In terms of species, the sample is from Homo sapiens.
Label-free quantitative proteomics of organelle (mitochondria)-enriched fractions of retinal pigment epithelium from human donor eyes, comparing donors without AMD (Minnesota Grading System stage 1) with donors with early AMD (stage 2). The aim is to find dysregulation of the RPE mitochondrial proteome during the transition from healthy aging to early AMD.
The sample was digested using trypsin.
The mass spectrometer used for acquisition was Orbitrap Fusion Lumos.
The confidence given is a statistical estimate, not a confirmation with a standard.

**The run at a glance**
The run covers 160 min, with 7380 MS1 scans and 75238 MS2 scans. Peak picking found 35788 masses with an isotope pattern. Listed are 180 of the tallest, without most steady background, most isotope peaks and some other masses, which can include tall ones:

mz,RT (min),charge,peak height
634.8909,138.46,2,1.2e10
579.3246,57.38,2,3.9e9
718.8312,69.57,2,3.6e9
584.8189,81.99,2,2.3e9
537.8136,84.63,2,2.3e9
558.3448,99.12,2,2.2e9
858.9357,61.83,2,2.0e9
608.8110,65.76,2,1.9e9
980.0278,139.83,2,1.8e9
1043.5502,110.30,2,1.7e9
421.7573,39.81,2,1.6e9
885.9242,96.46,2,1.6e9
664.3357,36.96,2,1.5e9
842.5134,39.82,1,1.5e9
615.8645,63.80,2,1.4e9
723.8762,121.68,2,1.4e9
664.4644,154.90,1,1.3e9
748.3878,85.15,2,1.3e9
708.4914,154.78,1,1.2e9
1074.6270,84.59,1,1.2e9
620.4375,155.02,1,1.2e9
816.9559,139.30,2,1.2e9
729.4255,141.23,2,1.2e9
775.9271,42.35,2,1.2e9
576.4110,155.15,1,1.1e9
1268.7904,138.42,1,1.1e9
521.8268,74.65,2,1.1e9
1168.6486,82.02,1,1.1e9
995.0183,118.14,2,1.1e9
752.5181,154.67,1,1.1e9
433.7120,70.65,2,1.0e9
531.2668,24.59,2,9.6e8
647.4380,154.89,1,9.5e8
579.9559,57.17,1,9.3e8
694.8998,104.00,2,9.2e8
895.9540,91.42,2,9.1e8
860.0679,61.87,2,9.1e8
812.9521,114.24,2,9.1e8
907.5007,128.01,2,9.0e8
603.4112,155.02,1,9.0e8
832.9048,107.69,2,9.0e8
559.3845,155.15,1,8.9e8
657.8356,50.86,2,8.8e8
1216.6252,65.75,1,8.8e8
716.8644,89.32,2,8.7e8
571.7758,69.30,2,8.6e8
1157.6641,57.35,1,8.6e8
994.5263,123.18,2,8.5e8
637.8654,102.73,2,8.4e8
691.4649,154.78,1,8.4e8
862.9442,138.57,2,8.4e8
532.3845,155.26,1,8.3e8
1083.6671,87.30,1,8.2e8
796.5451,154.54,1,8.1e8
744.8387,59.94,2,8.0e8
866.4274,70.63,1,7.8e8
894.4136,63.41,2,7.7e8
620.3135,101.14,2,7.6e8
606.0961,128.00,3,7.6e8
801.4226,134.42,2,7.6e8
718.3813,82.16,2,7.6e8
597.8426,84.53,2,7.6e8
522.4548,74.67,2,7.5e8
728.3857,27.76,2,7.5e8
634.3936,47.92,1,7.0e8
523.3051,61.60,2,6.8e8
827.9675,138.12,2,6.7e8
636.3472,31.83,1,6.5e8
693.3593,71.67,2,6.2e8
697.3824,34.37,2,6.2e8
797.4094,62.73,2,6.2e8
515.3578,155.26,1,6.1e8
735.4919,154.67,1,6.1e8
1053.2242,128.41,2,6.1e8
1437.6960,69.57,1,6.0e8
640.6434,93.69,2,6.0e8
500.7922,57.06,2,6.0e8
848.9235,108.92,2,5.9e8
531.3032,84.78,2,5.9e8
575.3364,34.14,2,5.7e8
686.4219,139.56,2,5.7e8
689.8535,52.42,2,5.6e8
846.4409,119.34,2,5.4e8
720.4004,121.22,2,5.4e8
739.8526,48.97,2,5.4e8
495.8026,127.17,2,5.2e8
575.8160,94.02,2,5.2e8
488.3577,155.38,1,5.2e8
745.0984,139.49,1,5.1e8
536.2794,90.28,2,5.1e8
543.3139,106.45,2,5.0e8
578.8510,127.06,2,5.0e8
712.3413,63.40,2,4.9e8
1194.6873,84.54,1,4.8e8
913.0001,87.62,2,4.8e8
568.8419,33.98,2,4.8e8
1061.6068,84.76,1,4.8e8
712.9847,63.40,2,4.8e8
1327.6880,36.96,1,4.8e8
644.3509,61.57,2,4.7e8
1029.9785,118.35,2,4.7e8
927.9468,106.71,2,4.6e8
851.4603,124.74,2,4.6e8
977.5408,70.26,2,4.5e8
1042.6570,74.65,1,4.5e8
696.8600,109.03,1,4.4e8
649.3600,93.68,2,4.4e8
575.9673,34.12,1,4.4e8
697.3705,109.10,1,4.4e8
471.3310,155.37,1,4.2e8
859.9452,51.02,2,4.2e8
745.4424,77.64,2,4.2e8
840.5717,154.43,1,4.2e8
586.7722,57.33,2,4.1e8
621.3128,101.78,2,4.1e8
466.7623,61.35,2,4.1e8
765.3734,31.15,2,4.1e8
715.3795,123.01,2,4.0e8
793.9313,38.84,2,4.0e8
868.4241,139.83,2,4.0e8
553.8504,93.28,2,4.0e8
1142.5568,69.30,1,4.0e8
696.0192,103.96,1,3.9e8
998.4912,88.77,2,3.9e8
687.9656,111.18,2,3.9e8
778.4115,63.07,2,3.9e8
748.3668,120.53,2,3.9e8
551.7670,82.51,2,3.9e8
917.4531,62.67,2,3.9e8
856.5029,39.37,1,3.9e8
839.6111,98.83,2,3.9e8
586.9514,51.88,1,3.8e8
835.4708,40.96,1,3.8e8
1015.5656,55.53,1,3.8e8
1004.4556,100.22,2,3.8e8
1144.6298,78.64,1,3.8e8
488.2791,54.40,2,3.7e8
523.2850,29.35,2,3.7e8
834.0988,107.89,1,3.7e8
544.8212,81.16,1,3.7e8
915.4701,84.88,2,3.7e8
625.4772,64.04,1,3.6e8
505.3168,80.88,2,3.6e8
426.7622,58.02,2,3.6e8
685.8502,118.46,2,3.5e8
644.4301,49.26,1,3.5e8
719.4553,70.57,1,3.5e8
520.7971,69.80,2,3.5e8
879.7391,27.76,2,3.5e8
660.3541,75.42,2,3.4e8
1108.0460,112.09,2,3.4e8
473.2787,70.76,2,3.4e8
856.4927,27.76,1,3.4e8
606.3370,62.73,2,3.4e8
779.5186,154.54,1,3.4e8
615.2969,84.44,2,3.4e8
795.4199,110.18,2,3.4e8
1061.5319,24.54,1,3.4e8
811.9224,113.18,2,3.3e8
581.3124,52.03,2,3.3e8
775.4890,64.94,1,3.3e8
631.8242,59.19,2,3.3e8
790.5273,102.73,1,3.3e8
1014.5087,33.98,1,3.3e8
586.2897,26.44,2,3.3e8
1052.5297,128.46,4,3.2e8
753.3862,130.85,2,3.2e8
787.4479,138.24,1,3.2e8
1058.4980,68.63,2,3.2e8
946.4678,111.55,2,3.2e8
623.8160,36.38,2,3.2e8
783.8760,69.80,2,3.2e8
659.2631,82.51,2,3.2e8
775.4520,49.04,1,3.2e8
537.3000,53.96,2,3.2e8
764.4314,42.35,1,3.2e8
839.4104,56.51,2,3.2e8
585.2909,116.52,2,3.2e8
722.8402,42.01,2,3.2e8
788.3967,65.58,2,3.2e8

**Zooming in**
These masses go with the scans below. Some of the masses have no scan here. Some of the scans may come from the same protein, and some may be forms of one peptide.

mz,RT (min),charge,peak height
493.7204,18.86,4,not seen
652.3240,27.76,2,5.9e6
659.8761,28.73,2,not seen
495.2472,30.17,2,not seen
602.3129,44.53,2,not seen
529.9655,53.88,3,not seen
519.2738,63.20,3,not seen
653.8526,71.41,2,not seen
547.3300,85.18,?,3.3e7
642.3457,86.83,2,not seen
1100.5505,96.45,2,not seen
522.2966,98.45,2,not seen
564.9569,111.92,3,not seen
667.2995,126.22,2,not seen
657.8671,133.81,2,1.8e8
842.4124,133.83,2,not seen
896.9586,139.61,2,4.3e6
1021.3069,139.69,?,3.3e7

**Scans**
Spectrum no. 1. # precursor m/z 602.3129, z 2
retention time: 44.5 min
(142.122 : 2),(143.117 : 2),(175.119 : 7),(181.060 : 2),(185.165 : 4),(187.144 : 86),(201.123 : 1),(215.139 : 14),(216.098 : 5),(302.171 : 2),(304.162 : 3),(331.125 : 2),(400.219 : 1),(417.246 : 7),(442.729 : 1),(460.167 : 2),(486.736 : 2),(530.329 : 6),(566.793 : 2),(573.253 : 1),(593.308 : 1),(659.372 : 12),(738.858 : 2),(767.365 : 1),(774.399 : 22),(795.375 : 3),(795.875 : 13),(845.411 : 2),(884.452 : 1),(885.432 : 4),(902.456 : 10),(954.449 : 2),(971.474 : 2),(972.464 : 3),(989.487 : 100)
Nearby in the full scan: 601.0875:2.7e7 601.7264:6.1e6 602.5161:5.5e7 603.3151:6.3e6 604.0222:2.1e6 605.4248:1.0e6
Candidate peptides:
1. TISQDEILER: 99%
Protein: Peroxisomal bifunctional enzyme (EHHADH, Q08426)
Peak identities: 175.119 y1, 187.144 a2, 201.123 internal IS, 215.139 b2, 216.098 internal SQ, 302.171 b3, 304.162 y2, 331.125 internal SQD, 400.219 y3-17, 417.246 y3, 442.729 y7-18^2+, 460.167 internal SQDE, 486.736 y8-17^2+, 530.329 y4, 593.308 precursor-18^2+, 659.372 y5, 774.399 y6, 884.452 y7-18, 885.432 y7-17, 902.456 y7, 971.474 y8-18, 972.464 y8-17, 989.487 y8

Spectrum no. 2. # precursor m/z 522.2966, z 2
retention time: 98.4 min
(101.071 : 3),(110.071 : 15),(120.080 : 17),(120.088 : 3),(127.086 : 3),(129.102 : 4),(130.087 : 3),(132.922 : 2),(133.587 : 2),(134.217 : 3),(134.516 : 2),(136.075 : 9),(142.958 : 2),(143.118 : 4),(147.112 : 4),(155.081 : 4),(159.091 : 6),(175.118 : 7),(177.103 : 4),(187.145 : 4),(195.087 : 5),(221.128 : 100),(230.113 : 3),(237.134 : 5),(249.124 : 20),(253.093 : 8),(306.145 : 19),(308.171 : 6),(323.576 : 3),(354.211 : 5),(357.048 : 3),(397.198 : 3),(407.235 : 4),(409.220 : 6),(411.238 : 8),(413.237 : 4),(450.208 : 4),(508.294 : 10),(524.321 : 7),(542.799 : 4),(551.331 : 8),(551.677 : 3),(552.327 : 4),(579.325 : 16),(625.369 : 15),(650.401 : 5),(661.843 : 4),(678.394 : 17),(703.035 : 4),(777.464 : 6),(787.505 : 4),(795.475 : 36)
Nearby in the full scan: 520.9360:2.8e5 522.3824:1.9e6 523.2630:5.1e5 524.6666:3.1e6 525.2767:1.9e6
Candidate peptides:
1. TFGLTLGHVV: 99%
Protein: Peroxisomal bifunctional enzyme (EHHADH, Q08426)
Peak identities: 110.071 imm H, 120.080 imm F, 195.087 internal GH, 221.128 a2, 237.134 internal HV, 249.124 b2, 306.145 b3, 308.171 internal LGH, 354.211 y3, 409.220 internal TLGH, 411.238 y4, 524.321 y5, 625.369 y6, 777.464 y8-18, 795.475 y8

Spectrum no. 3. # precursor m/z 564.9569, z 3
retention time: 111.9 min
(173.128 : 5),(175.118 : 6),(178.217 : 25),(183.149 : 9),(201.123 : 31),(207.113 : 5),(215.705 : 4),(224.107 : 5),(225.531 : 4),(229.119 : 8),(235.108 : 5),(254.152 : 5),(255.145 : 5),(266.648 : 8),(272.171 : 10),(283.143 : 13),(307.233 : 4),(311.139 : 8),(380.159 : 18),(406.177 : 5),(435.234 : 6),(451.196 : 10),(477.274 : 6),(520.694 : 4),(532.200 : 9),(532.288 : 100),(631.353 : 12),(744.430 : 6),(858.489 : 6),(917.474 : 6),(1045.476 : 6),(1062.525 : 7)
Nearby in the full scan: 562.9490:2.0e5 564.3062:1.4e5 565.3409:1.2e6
Candidate peptides:
1. DLTEFQTNLVPYPR: 99%
Protein: Tubulin alpha-1B chain (TUBA1B, P68363) (or a close relative)
Peak identities: 175.118 y1, 201.123 a2, 229.119 b2, 255.145 y2-17, 266.648 y4^2+, 272.171 y2, 435.234 y3, 532.288 y4, 631.353 y5, 744.430 y6, 858.489 y7, 1045.476 b9-17, 1062.525 b9

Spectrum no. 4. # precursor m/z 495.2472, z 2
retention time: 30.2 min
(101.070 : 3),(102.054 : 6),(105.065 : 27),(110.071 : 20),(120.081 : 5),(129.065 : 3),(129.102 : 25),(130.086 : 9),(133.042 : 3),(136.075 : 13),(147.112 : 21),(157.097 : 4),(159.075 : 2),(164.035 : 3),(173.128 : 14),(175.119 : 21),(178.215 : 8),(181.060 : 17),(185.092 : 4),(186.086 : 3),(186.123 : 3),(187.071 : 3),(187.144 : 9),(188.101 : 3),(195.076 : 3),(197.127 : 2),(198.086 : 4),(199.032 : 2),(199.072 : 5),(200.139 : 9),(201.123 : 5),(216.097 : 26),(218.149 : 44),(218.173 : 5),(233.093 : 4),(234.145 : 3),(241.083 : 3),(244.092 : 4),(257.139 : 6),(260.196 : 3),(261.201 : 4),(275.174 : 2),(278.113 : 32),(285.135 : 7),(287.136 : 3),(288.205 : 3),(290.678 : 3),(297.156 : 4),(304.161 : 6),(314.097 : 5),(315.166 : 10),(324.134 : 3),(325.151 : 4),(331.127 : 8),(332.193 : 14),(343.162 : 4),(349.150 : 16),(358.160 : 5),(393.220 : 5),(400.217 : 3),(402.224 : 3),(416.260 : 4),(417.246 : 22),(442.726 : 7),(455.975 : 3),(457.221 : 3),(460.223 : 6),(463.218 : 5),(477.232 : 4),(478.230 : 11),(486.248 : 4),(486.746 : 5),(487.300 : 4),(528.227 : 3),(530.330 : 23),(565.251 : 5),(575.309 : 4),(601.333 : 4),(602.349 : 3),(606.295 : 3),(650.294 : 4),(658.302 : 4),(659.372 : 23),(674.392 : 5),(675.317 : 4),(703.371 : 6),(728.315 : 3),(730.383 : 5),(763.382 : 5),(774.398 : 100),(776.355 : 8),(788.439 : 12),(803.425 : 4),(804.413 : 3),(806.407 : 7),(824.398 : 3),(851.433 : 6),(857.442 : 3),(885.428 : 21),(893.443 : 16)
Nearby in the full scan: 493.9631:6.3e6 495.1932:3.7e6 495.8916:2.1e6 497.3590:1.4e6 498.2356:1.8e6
Relative to scan 1, this peptide measures about 214.13 Da lighter. Recurring here: that scan's y1, y2, y3, y4, y5 and y6.
Candidate peptides:
1. SQDEILER: 99%
Protein: Peroxisomal bifunctional enzyme (EHHADH, Q08426)
Peak identities: 101.070 imm Q, 102.054 imm E, 175.119 y1, 188.101 a2, 198.086 b2-18, 199.072 b2-17, 216.097 b2, 287.136 y2-17, 304.161 y2, 314.097 b3-17, 331.127 b3, 358.160 internal DEI, 400.217 y3-17, 417.246 y3, 442.726 y7-18^2+, 530.330 y4, 659.372 y5, 774.398 y6, 885.428 y7-17

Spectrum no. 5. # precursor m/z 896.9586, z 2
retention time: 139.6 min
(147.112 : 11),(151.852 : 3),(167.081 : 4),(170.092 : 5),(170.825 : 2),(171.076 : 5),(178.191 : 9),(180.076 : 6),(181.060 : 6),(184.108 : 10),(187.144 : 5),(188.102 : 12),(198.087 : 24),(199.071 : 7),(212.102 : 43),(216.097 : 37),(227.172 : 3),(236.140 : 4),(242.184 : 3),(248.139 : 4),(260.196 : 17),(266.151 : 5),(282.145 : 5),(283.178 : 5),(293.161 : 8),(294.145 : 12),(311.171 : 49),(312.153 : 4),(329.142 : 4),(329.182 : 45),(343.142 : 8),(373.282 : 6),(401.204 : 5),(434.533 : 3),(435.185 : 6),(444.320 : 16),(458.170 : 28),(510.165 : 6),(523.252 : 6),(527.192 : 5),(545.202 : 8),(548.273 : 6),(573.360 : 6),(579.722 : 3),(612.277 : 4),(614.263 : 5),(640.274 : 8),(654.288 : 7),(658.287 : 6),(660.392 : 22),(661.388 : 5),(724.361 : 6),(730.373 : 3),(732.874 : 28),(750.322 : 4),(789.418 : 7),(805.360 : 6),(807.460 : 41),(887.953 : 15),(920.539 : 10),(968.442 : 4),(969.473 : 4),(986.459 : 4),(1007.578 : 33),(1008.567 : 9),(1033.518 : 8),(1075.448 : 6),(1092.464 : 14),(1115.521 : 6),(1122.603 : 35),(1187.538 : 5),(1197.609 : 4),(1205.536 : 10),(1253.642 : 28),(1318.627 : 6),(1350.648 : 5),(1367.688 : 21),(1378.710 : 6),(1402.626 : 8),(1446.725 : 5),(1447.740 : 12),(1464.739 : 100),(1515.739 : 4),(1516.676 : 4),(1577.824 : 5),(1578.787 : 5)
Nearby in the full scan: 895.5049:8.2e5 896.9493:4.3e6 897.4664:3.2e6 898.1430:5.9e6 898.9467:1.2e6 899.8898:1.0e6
Candidate peptides:
1. QSLPNMDSIFSEALLK: 99%
Protein: Peroxisomal bifunctional enzyme (EHHADH, Q08426)
Peak identities: 147.112 y1, 184.108 internal PN-28, 188.102 a2, 198.087 b2-18, 199.071 b2-17, 212.102 internal PN, 216.097 b2, 242.184 y2-18, 260.196 y2, 311.171 b3-18, 312.153 b3-17, 329.182 b3, 343.142 internal PNM, 373.282 y3, 401.204 internal SEAL, 435.185 internal FSEA, 444.320 y4, 458.170 internal PNMD, 523.252 b5-17, 545.202 internal PNMDS, 573.360 y5, 654.288 b6-17, 658.287 internal PNMDSI, 660.392 y6, 724.361 y13-17^2+, 732.874 y13^2+, 789.418 y14^2+, 807.460 y7, 887.953 precursor-18^2+, 920.539 y8, 968.442 b9-18, 986.459 b9, 1007.578 y9, 1115.521 b10-18, 1122.603 y10, 1253.642 y11, 1350.648 y12-17, 1367.688 y12, 1402.626 b13-18, 1446.725 y13-18, 1464.739 y13, 1577.824 y14

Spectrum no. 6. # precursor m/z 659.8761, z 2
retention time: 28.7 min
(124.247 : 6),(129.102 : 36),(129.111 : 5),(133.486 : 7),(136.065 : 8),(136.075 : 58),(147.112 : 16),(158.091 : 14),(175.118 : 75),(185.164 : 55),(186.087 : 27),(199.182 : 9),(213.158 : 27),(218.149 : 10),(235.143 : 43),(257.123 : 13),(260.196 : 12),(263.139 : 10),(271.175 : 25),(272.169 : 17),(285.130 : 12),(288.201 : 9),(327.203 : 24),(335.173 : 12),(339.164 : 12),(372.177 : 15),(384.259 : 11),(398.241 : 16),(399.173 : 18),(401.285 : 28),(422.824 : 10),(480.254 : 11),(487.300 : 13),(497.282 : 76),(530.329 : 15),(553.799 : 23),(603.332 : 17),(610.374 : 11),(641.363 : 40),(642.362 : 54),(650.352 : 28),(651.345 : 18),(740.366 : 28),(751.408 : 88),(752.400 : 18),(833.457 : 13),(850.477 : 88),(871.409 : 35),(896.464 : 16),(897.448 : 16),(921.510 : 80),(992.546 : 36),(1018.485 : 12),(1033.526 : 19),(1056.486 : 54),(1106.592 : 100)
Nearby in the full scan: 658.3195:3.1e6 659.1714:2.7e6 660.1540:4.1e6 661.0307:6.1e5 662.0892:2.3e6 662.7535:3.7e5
Candidate peptides:
1. LVNAAVTYSKPR: 99%
Protein: ATP synthase F(0) complex subunit g, mitochondrial (ATP5MG, O75964)
Peak identities: 136.075 imm Y, 158.091 y1-17, 175.118 y1, 185.164 a2, 186.087 internal NA, 213.158 b2, 257.123 internal NAA, 272.169 y2, 327.203 b3, 398.241 b4, 487.300 y4, 553.799 y10^2+, 603.332 y11^2+, 650.352 y5, 751.408 y6, 833.457 y7-17, 850.477 y7, 921.510 y8, 992.546 y9, 1106.592 y10

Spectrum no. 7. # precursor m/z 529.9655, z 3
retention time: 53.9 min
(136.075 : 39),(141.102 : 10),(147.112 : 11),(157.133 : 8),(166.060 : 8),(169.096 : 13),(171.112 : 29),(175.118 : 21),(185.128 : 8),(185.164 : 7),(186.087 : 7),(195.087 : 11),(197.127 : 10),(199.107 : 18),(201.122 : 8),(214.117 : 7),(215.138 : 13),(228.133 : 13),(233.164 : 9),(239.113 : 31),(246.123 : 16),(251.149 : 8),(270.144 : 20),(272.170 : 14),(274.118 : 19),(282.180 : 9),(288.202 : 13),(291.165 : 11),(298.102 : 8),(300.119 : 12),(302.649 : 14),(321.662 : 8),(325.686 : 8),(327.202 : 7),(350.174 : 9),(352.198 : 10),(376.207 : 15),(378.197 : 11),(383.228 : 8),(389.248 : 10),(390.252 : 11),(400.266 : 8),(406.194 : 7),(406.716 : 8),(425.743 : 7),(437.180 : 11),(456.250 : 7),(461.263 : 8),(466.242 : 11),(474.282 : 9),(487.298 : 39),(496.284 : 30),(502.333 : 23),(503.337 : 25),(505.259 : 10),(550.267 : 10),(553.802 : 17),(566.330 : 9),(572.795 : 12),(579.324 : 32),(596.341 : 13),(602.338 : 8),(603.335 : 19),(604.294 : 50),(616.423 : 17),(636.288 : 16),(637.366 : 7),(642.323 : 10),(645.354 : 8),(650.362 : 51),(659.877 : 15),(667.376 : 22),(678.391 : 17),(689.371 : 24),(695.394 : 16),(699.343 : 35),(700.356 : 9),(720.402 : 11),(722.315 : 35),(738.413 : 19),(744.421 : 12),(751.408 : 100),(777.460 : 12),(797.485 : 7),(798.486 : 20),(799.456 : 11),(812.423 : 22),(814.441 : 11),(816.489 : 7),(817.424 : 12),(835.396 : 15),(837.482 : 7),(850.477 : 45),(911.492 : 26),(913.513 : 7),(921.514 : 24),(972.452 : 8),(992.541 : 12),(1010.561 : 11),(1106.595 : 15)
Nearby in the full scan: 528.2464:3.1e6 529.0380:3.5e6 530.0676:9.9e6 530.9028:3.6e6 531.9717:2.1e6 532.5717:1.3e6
Relative to scan 6, this peptide measures about 269.14 Da heavier. Shared peaks include that scan's y4, y5, y6, y7, y8, y10, y10^2+ and y11^2+. Shifted by that mass: that scan's b3 to 596.341 (b6 here), b4 to 667.376 (b7 here).
Candidate peptides:
1. TPALVNAAVTYSKPR: 99%
Protein: ATP synthase F(0) complex subunit g, mitochondrial (ATP5MG, O75964)
Peak identities: 136.075 imm Y, 141.102 internal PA-28, 157.133 internal AL-28, 169.096 internal PA, 171.112 a2, 175.118 y1, 185.128 internal AL, 186.087 internal NA, 199.107 b2, 201.122 internal VT, 214.117 internal VN, 270.144 b3, 272.170 y2, 282.180 internal PAL, 325.686 y5^2+, 327.202 internal LVN, 376.207 y6^2+, 383.228 b4, 400.266 y3, 425.743 y7^2+, 461.263 y8^2+, 487.298 y4, 496.284 y14^3+, 553.802 y10^2+, 566.330 internal PALVNA, 596.341 b6, 603.335 y11^2+, 650.362 y5, 659.877 y12^2+, 667.376 b7, 695.394 y13^2+, 720.402 b8-18, 738.413 b8, 751.408 y6, 837.482 b9, 850.477 y7, 921.514 y8, 1106.595 y10

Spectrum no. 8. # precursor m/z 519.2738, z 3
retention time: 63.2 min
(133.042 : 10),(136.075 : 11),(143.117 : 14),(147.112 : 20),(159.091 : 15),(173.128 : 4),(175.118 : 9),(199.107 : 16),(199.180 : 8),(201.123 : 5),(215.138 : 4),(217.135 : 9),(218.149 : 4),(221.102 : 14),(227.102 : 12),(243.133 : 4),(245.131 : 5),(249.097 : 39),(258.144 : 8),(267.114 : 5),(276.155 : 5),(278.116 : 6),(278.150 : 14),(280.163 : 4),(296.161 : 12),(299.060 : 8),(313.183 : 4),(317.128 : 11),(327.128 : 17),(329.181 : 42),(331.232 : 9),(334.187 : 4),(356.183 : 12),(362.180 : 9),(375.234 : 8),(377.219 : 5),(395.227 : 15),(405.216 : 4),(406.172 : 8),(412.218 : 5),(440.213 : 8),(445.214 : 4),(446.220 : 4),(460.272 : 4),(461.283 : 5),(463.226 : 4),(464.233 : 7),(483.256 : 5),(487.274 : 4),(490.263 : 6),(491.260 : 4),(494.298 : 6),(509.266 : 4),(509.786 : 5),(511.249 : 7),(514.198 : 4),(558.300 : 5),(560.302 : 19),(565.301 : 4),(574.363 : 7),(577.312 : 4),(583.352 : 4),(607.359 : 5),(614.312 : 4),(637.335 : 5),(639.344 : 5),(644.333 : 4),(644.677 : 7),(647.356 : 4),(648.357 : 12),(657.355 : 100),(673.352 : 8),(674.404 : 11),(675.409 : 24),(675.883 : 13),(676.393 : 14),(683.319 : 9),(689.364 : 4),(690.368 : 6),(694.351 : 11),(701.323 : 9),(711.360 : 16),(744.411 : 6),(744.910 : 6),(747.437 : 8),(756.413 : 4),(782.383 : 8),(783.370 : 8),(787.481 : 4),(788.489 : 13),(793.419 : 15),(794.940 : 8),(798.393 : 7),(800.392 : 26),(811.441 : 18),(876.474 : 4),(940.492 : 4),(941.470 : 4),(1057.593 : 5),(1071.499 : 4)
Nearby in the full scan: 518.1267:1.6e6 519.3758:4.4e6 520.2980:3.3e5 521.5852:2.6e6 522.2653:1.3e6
Candidate peptides:
1. NYQPPTVVPGGDLAK: 99%
Protein: Tubulin alpha-1B chain (TUBA1B, P68363) (or a close relative)
Peak identities: 136.075 imm Y, 147.112 y1, 201.123 y2-17, 218.149 y2, 278.116 b2, 278.150 internal PPT-18, 296.161 internal PPT, 327.128 internal PGGD, 329.181 y7^2+, 331.232 y3, 395.227 internal PPTV, 406.172 b3, 440.213 internal PGGDL, 494.298 internal PPTVV, 511.249 internal PGGDLA, 560.302 y6, 639.344 y7-18, 657.355 y7, 683.319 b6-18, 701.323 b6, 782.383 b7-18, 783.370 b7-17, 800.392 b7

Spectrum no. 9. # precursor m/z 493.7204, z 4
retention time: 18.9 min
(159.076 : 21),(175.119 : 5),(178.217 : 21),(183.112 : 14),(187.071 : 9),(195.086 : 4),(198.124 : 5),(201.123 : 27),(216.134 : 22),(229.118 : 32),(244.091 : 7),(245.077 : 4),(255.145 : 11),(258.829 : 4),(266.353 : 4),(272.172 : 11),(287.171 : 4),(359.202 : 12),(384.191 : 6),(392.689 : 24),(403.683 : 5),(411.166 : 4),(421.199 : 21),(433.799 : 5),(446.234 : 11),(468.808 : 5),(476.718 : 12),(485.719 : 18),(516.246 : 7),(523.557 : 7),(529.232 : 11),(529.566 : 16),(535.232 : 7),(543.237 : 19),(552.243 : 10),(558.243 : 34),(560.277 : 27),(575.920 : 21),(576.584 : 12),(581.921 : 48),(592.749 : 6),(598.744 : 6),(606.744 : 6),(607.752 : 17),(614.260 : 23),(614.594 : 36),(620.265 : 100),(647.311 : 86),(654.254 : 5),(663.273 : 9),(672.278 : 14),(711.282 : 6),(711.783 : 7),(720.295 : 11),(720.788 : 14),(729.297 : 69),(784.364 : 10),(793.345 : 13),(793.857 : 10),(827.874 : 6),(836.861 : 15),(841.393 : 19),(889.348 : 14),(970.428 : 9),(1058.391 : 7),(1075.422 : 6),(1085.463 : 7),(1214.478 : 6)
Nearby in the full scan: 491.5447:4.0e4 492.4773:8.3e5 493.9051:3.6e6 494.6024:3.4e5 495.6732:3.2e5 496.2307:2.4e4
Candidate peptides:
1. IDASKNEEDEGHSNSSPR: 99%
Protein: Heterogeneous nuclear ribonucleoprotein D0 (HNRNPD, Q14103)
Peak identities: 159.076 internal AS, 175.119 y1, 187.071 internal DA, 195.086 internal GH, 198.124 internal SK-18, 201.123 a2, 216.134 internal SK, 229.118 b2, 244.091 internal NE, 245.077 internal ED, 255.145 y2-17, 272.172 y2, 287.171 internal ASK, 359.202 y3, 392.689 y7^2+, 421.199 y8^2+, 446.234 y4, 476.718 y9-18^2+, 485.719 y9^2+, 529.232 y14^3+, 529.566 y14^3+ isotope, 543.237 y10^2+, 558.243 y15^3+, 560.277 y5, 581.921 y16^3+, 598.744 y11-18^2+, 607.752 y11^2+, 620.265 y17^3+, 647.311 y6, 672.278 y12^2+, 720.295 y13-18^2+, 720.788 y13-17^2+, 729.297 y13^2+, 784.364 y7, 793.345 y14^2+, 836.861 y15^2+, 841.393 y8, 970.428 y9, 1085.463 y10

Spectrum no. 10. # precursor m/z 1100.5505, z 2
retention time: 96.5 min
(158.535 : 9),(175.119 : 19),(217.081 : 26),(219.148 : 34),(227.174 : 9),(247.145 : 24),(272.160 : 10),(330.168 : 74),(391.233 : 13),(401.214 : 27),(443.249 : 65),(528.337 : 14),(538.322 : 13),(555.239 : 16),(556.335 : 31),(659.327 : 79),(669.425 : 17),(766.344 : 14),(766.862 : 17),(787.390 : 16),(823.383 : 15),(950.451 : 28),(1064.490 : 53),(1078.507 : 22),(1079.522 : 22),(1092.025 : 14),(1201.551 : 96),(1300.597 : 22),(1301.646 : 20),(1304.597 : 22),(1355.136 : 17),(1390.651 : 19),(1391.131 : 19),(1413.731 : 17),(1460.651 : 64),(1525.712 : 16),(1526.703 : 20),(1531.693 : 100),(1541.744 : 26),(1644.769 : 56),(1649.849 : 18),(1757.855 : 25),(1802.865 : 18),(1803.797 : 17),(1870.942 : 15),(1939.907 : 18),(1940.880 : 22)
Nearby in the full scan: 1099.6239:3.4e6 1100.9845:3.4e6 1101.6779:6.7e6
Candidate peptides:
1. SQ[Deamidated]LLLLAC[Carbamidomethyl]VHNYQPC[Carbamidomethyl]VQR: 98%
Protein: Endoplasmic reticulum aminopeptidase 1 (ERAP1, Q9NZ08)
Peak identities: 175.119 y1, 217.081 b2, 227.174 internal LL, 330.168 b3, 443.249 b4, 528.337 a5, 538.322 b5-18, 556.335 b5, 659.327 y5, 669.425 b6, 766.344 y12^2+, 787.390 y6, 950.451 y7, 1064.490 y8, 1092.025 precursor-17^2+, 1201.551 y9, 1413.731 b12, 1460.651 y11, 1531.693 y12, 1644.769 y13, 1757.855 y14, 1870.942 y15

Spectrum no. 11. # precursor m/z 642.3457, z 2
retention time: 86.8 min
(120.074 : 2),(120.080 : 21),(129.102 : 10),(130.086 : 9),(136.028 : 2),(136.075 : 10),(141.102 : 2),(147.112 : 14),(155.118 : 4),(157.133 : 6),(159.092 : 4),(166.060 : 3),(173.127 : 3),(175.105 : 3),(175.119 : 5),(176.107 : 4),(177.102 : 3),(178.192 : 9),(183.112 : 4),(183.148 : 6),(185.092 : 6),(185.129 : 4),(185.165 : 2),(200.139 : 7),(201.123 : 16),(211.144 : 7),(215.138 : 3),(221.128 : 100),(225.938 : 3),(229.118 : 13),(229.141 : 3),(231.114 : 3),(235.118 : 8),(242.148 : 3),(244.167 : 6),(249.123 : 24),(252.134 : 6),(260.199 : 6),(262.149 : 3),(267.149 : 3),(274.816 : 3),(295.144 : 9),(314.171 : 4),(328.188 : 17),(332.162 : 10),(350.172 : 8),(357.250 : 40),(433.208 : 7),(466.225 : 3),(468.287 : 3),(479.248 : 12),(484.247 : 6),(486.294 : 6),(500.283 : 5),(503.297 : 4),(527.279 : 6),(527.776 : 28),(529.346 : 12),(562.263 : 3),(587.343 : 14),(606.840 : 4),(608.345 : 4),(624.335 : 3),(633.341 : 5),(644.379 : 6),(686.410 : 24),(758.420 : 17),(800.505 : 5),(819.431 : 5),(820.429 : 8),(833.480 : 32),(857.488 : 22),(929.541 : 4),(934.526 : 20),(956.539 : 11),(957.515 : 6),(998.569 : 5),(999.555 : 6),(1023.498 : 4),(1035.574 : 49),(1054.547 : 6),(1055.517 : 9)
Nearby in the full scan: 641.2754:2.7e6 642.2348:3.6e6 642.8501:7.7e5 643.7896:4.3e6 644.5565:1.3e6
Candidate peptides:
1. TFTTFVTEPLK: 99%
Protein: Chloride channel CLIC-like protein 1 (CLCC1, Q96S66)
Peak identities: 120.080 imm F, 129.102 y1-18, 130.086 y1-17, 147.112 y1, 173.127 internal VT-28, 183.112 internal VT-18, 183.148 internal PL-28, 201.123 internal VT, 211.144 internal PL, 221.128 a2, 231.114 b2-18, 249.123 b2, 260.199 y2, 332.162 b3-18, 350.172 b3, 357.250 y3, 433.208 b4-18, 468.287 y4-18, 486.294 y4, 587.343 y5, 633.341 precursor-18^2+, 686.410 y6, 833.480 y7, 934.526 y8, 1035.574 y9

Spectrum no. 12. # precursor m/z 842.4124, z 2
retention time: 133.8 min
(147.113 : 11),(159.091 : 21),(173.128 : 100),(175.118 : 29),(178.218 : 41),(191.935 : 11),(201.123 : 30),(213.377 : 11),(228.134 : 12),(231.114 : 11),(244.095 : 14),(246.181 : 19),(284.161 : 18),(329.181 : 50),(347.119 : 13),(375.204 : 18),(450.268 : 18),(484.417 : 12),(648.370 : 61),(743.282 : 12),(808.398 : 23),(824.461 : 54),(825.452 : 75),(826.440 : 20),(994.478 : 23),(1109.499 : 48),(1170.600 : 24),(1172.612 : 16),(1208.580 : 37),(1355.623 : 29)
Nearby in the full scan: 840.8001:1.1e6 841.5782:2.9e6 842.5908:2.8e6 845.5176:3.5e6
Candidate peptides:
1. SIQFVDWC[Carbamidomethyl]PTGFKV: 99%
Protein: Tubulin alpha-1B chain (TUBA1B, P68363) (or a close relative)
Peak identities: 159.091 imm W, 173.128 a2, 201.123 b2, 246.181 y2, 329.181 b3, 375.204 internal QFV, 450.268 y4, 648.370 y6, 808.398 y7, 994.478 y8, 1109.499 y9, 1208.580 y10, 1355.623 y11

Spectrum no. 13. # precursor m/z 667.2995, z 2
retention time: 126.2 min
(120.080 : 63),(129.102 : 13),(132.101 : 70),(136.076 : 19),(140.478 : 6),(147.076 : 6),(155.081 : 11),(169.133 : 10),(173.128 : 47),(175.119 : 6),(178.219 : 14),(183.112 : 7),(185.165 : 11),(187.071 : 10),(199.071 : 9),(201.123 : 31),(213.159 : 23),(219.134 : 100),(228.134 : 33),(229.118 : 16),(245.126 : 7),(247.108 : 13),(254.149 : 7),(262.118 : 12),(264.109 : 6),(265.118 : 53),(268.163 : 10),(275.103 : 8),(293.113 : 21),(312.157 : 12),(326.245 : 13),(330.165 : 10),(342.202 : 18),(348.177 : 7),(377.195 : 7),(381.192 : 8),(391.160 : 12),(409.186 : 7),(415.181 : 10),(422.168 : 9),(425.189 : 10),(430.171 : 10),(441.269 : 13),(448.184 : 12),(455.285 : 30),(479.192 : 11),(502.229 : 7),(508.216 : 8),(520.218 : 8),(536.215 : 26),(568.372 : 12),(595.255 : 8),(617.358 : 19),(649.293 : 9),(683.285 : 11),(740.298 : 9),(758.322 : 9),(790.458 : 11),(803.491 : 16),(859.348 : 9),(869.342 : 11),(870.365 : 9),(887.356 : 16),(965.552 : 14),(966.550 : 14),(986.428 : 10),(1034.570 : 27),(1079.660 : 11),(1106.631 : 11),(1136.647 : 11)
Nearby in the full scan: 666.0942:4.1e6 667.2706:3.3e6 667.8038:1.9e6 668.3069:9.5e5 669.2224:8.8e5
Candidate peptides:
1. EYFGGFGEVESI: 99%
Protein: Heterogeneous nuclear ribonucleoprotein D0 (HNRNPD, Q14103)
Peak identities: 120.080 imm F, 132.101 y1, 136.076 imm Y, 187.071 internal GE, 201.123 y2-18, 219.134 y2, 229.118 internal EV, 262.118 internal FGG, 265.118 a2, 275.103 b2-18, 293.113 b2, 330.165 y3-18, 348.177 y3, 391.160 internal GFGE, 409.186 internal FGGF, 415.181 internal GEVE, 422.168 b3-18, 479.192 b4-18, 536.215 b5-18, 683.285 b6-18, 740.298 b7-18, 869.342 b8-18, 887.356 b8, 986.428 b9

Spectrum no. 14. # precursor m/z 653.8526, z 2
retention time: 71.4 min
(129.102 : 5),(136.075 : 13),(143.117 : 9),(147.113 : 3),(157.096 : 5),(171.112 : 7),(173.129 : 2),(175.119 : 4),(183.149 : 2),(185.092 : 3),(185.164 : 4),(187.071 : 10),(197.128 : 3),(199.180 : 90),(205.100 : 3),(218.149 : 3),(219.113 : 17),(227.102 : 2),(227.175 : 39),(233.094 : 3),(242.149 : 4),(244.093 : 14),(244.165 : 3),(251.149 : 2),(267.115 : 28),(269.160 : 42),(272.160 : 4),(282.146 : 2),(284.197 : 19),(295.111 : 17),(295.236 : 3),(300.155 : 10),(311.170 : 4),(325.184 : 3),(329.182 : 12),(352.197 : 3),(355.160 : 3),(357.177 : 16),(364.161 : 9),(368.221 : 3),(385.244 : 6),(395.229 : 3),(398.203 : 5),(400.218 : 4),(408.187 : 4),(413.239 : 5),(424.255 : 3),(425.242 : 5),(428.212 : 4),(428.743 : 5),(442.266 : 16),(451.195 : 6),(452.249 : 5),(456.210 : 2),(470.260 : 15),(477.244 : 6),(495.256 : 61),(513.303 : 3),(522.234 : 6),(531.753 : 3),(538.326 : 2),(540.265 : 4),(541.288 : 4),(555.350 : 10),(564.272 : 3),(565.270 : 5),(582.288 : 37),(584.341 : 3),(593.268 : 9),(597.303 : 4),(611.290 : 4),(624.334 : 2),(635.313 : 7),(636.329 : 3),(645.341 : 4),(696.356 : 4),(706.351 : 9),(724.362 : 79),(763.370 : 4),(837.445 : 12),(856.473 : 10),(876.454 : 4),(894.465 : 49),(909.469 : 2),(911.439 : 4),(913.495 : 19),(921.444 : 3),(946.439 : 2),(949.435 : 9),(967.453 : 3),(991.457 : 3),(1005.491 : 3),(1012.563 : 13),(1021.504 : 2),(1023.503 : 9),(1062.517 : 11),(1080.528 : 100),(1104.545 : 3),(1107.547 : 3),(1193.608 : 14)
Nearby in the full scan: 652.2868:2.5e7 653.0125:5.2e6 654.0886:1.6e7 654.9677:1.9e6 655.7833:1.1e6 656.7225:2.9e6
Candidate peptides:
1. ILGEGIAASPEHI: 99%
Protein: Peroxisomal bifunctional enzyme (EHHADH, Q08426)
Peak identities: 143.117 internal LG-28, 157.096 internal SP-28, 171.112 internal LG, 185.092 internal SP, 187.071 internal GE, 199.180 a2, 227.102 internal PE, 227.175 b2, 242.149 internal GIA, 244.093 internal GEG, 251.149 y2-18, 269.160 y2, 282.146 internal LGE-18, 284.197 b3, 300.155 internal LGE, 357.177 internal LGEG, 364.161 internal PEH, 385.244 a4, 395.229 b4-18, 398.203 y3, 413.239 b4, 442.266 a5, 451.195 internal SPEH, 452.249 b5-18, 470.260 b5, 477.244 y4-18, 495.256 y4, 564.272 y5-18, 582.288 y5, 635.313 y6-18, 645.341 precursor-17^2+, 706.351 y7-18, 724.362 y7, 837.445 y8, 876.454 y9-18, 894.465 y9, 1005.491 y10-18, 1023.503 y10, 1062.517 y11-18, 1080.528 y11, 1193.608 y12

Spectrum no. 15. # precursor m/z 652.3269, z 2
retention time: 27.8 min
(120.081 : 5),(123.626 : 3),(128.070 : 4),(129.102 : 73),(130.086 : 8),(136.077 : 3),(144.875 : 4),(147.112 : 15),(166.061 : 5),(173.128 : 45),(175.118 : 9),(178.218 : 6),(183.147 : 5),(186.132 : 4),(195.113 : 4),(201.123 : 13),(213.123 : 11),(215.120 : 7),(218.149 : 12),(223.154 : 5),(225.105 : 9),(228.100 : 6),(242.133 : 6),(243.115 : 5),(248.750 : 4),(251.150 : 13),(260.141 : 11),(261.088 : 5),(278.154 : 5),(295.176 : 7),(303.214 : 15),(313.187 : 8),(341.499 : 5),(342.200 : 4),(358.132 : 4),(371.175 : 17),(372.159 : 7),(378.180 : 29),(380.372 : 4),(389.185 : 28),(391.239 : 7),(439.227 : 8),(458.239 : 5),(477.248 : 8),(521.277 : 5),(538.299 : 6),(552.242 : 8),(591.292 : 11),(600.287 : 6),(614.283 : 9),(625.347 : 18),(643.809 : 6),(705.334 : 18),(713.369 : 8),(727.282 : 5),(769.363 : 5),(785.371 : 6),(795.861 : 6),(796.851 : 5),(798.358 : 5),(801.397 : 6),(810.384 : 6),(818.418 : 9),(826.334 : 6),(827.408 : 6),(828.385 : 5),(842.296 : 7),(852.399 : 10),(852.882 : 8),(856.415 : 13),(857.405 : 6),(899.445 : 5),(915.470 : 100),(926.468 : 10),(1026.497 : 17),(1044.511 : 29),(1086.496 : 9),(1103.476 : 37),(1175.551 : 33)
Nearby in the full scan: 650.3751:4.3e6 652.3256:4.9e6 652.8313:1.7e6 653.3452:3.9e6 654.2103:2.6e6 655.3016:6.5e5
Candidate peptides:
1. KMEPLNNVC[Carbamidomethyl]AK: 99%
Protein: Chloride channel CLIC-like protein 1 (CLCC1, Q96S66)
Peak identities: 129.102 y1-18, 130.086 y1-17, 147.112 y1, 201.123 y2-17, 218.149 y2, 242.133 b2-18, 243.115 b2-17, 260.141 b2, 261.088 internal ME, 371.175 b3-18, 372.159 b3-17, 378.180 y3, 389.185 b3, 439.227 internal PLNN, 458.239 y8^2+, 477.248 y4, 538.299 internal PLNNV, 591.292 y5, 643.809 precursor-17^2+, 705.334 y6, 713.369 b6, 801.397 y7-17, 810.384 b7-17, 818.418 y7, 827.408 b7, 915.470 y8, 926.468 b8, 1026.497 y9-18, 1044.511 y9, 1086.496 b9, 1175.551 y10

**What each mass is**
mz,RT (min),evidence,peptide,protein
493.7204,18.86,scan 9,IDASKNEEDEGHSNSSPR,HNRNPD
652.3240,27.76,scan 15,KMEPLNNVC[Carbamidomethyl]AK,CLCC1
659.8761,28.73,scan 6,LVNAAVTYSKPR,ATP5MG
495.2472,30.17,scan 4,SQDEILER,EHHADH
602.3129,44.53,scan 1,TISQDEILER,EHHADH
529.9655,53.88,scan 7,TPALVNAAVTYSKPR,ATP5MG
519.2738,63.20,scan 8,NYQPPTVVPGGDLAK,TUBA1B (or a close relative)
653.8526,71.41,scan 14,ILGEGIAASPEHI,EHHADH
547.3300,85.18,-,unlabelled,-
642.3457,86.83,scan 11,TFTTFVTEPLK,CLCC1
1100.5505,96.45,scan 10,SQ[Deamidated]LLLLAC[Carbamidomethyl]VHNYQPC[Carbamidomethyl]VQR,ERAP1
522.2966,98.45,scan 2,TFGLTLGHVV,EHHADH
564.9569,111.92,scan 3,DLTEFQTNLVPYPR,TUBA1B (or a close relative)
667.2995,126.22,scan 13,EYFGGFGEVESI,HNRNPD
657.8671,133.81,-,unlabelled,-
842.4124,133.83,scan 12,SIQFVDWC[Carbamidomethyl]PTGFKV,TUBA1B (or a close relative)
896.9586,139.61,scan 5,QSLPNMDSIFSEALLK,EHHADH
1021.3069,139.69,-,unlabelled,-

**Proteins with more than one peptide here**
- Scans 1, 2, 4, 5 and 14: 5 peptides of Peroxisomal bifunctional enzyme (EHHADH, Q08426). These scans cover residues 71-80, 204-219, 613-622 and 634-646 of its 723 residues.
- Scans 3, 8 and 12: 3 peptides of Tubulin alpha-1B chain (TUBA1B, P68363). These scans cover residues 251-264, 340-353 and 356-370 of its 451 residues. Each could also come from a close relative.
- Scans 6 and 7: 2 peptides of ATP synthase F(0) complex subunit g, mitochondrial (ATP5MG, O75964). These scans cover residues 12-26 of its 103 residues.
- Scans 9 and 13: 2 peptides of Heterogeneous nuclear ribonucleoprotein D0 (HNRNPD, Q14103). These scans cover residues 68-85 and 200-211 of its 355 residues.
- Scans 11 and 15: 2 peptides of Chloride channel CLIC-like protein 1 (CLCC1, Q96S66). These scans cover residues 246-256 and 303-313 of its 551 residues.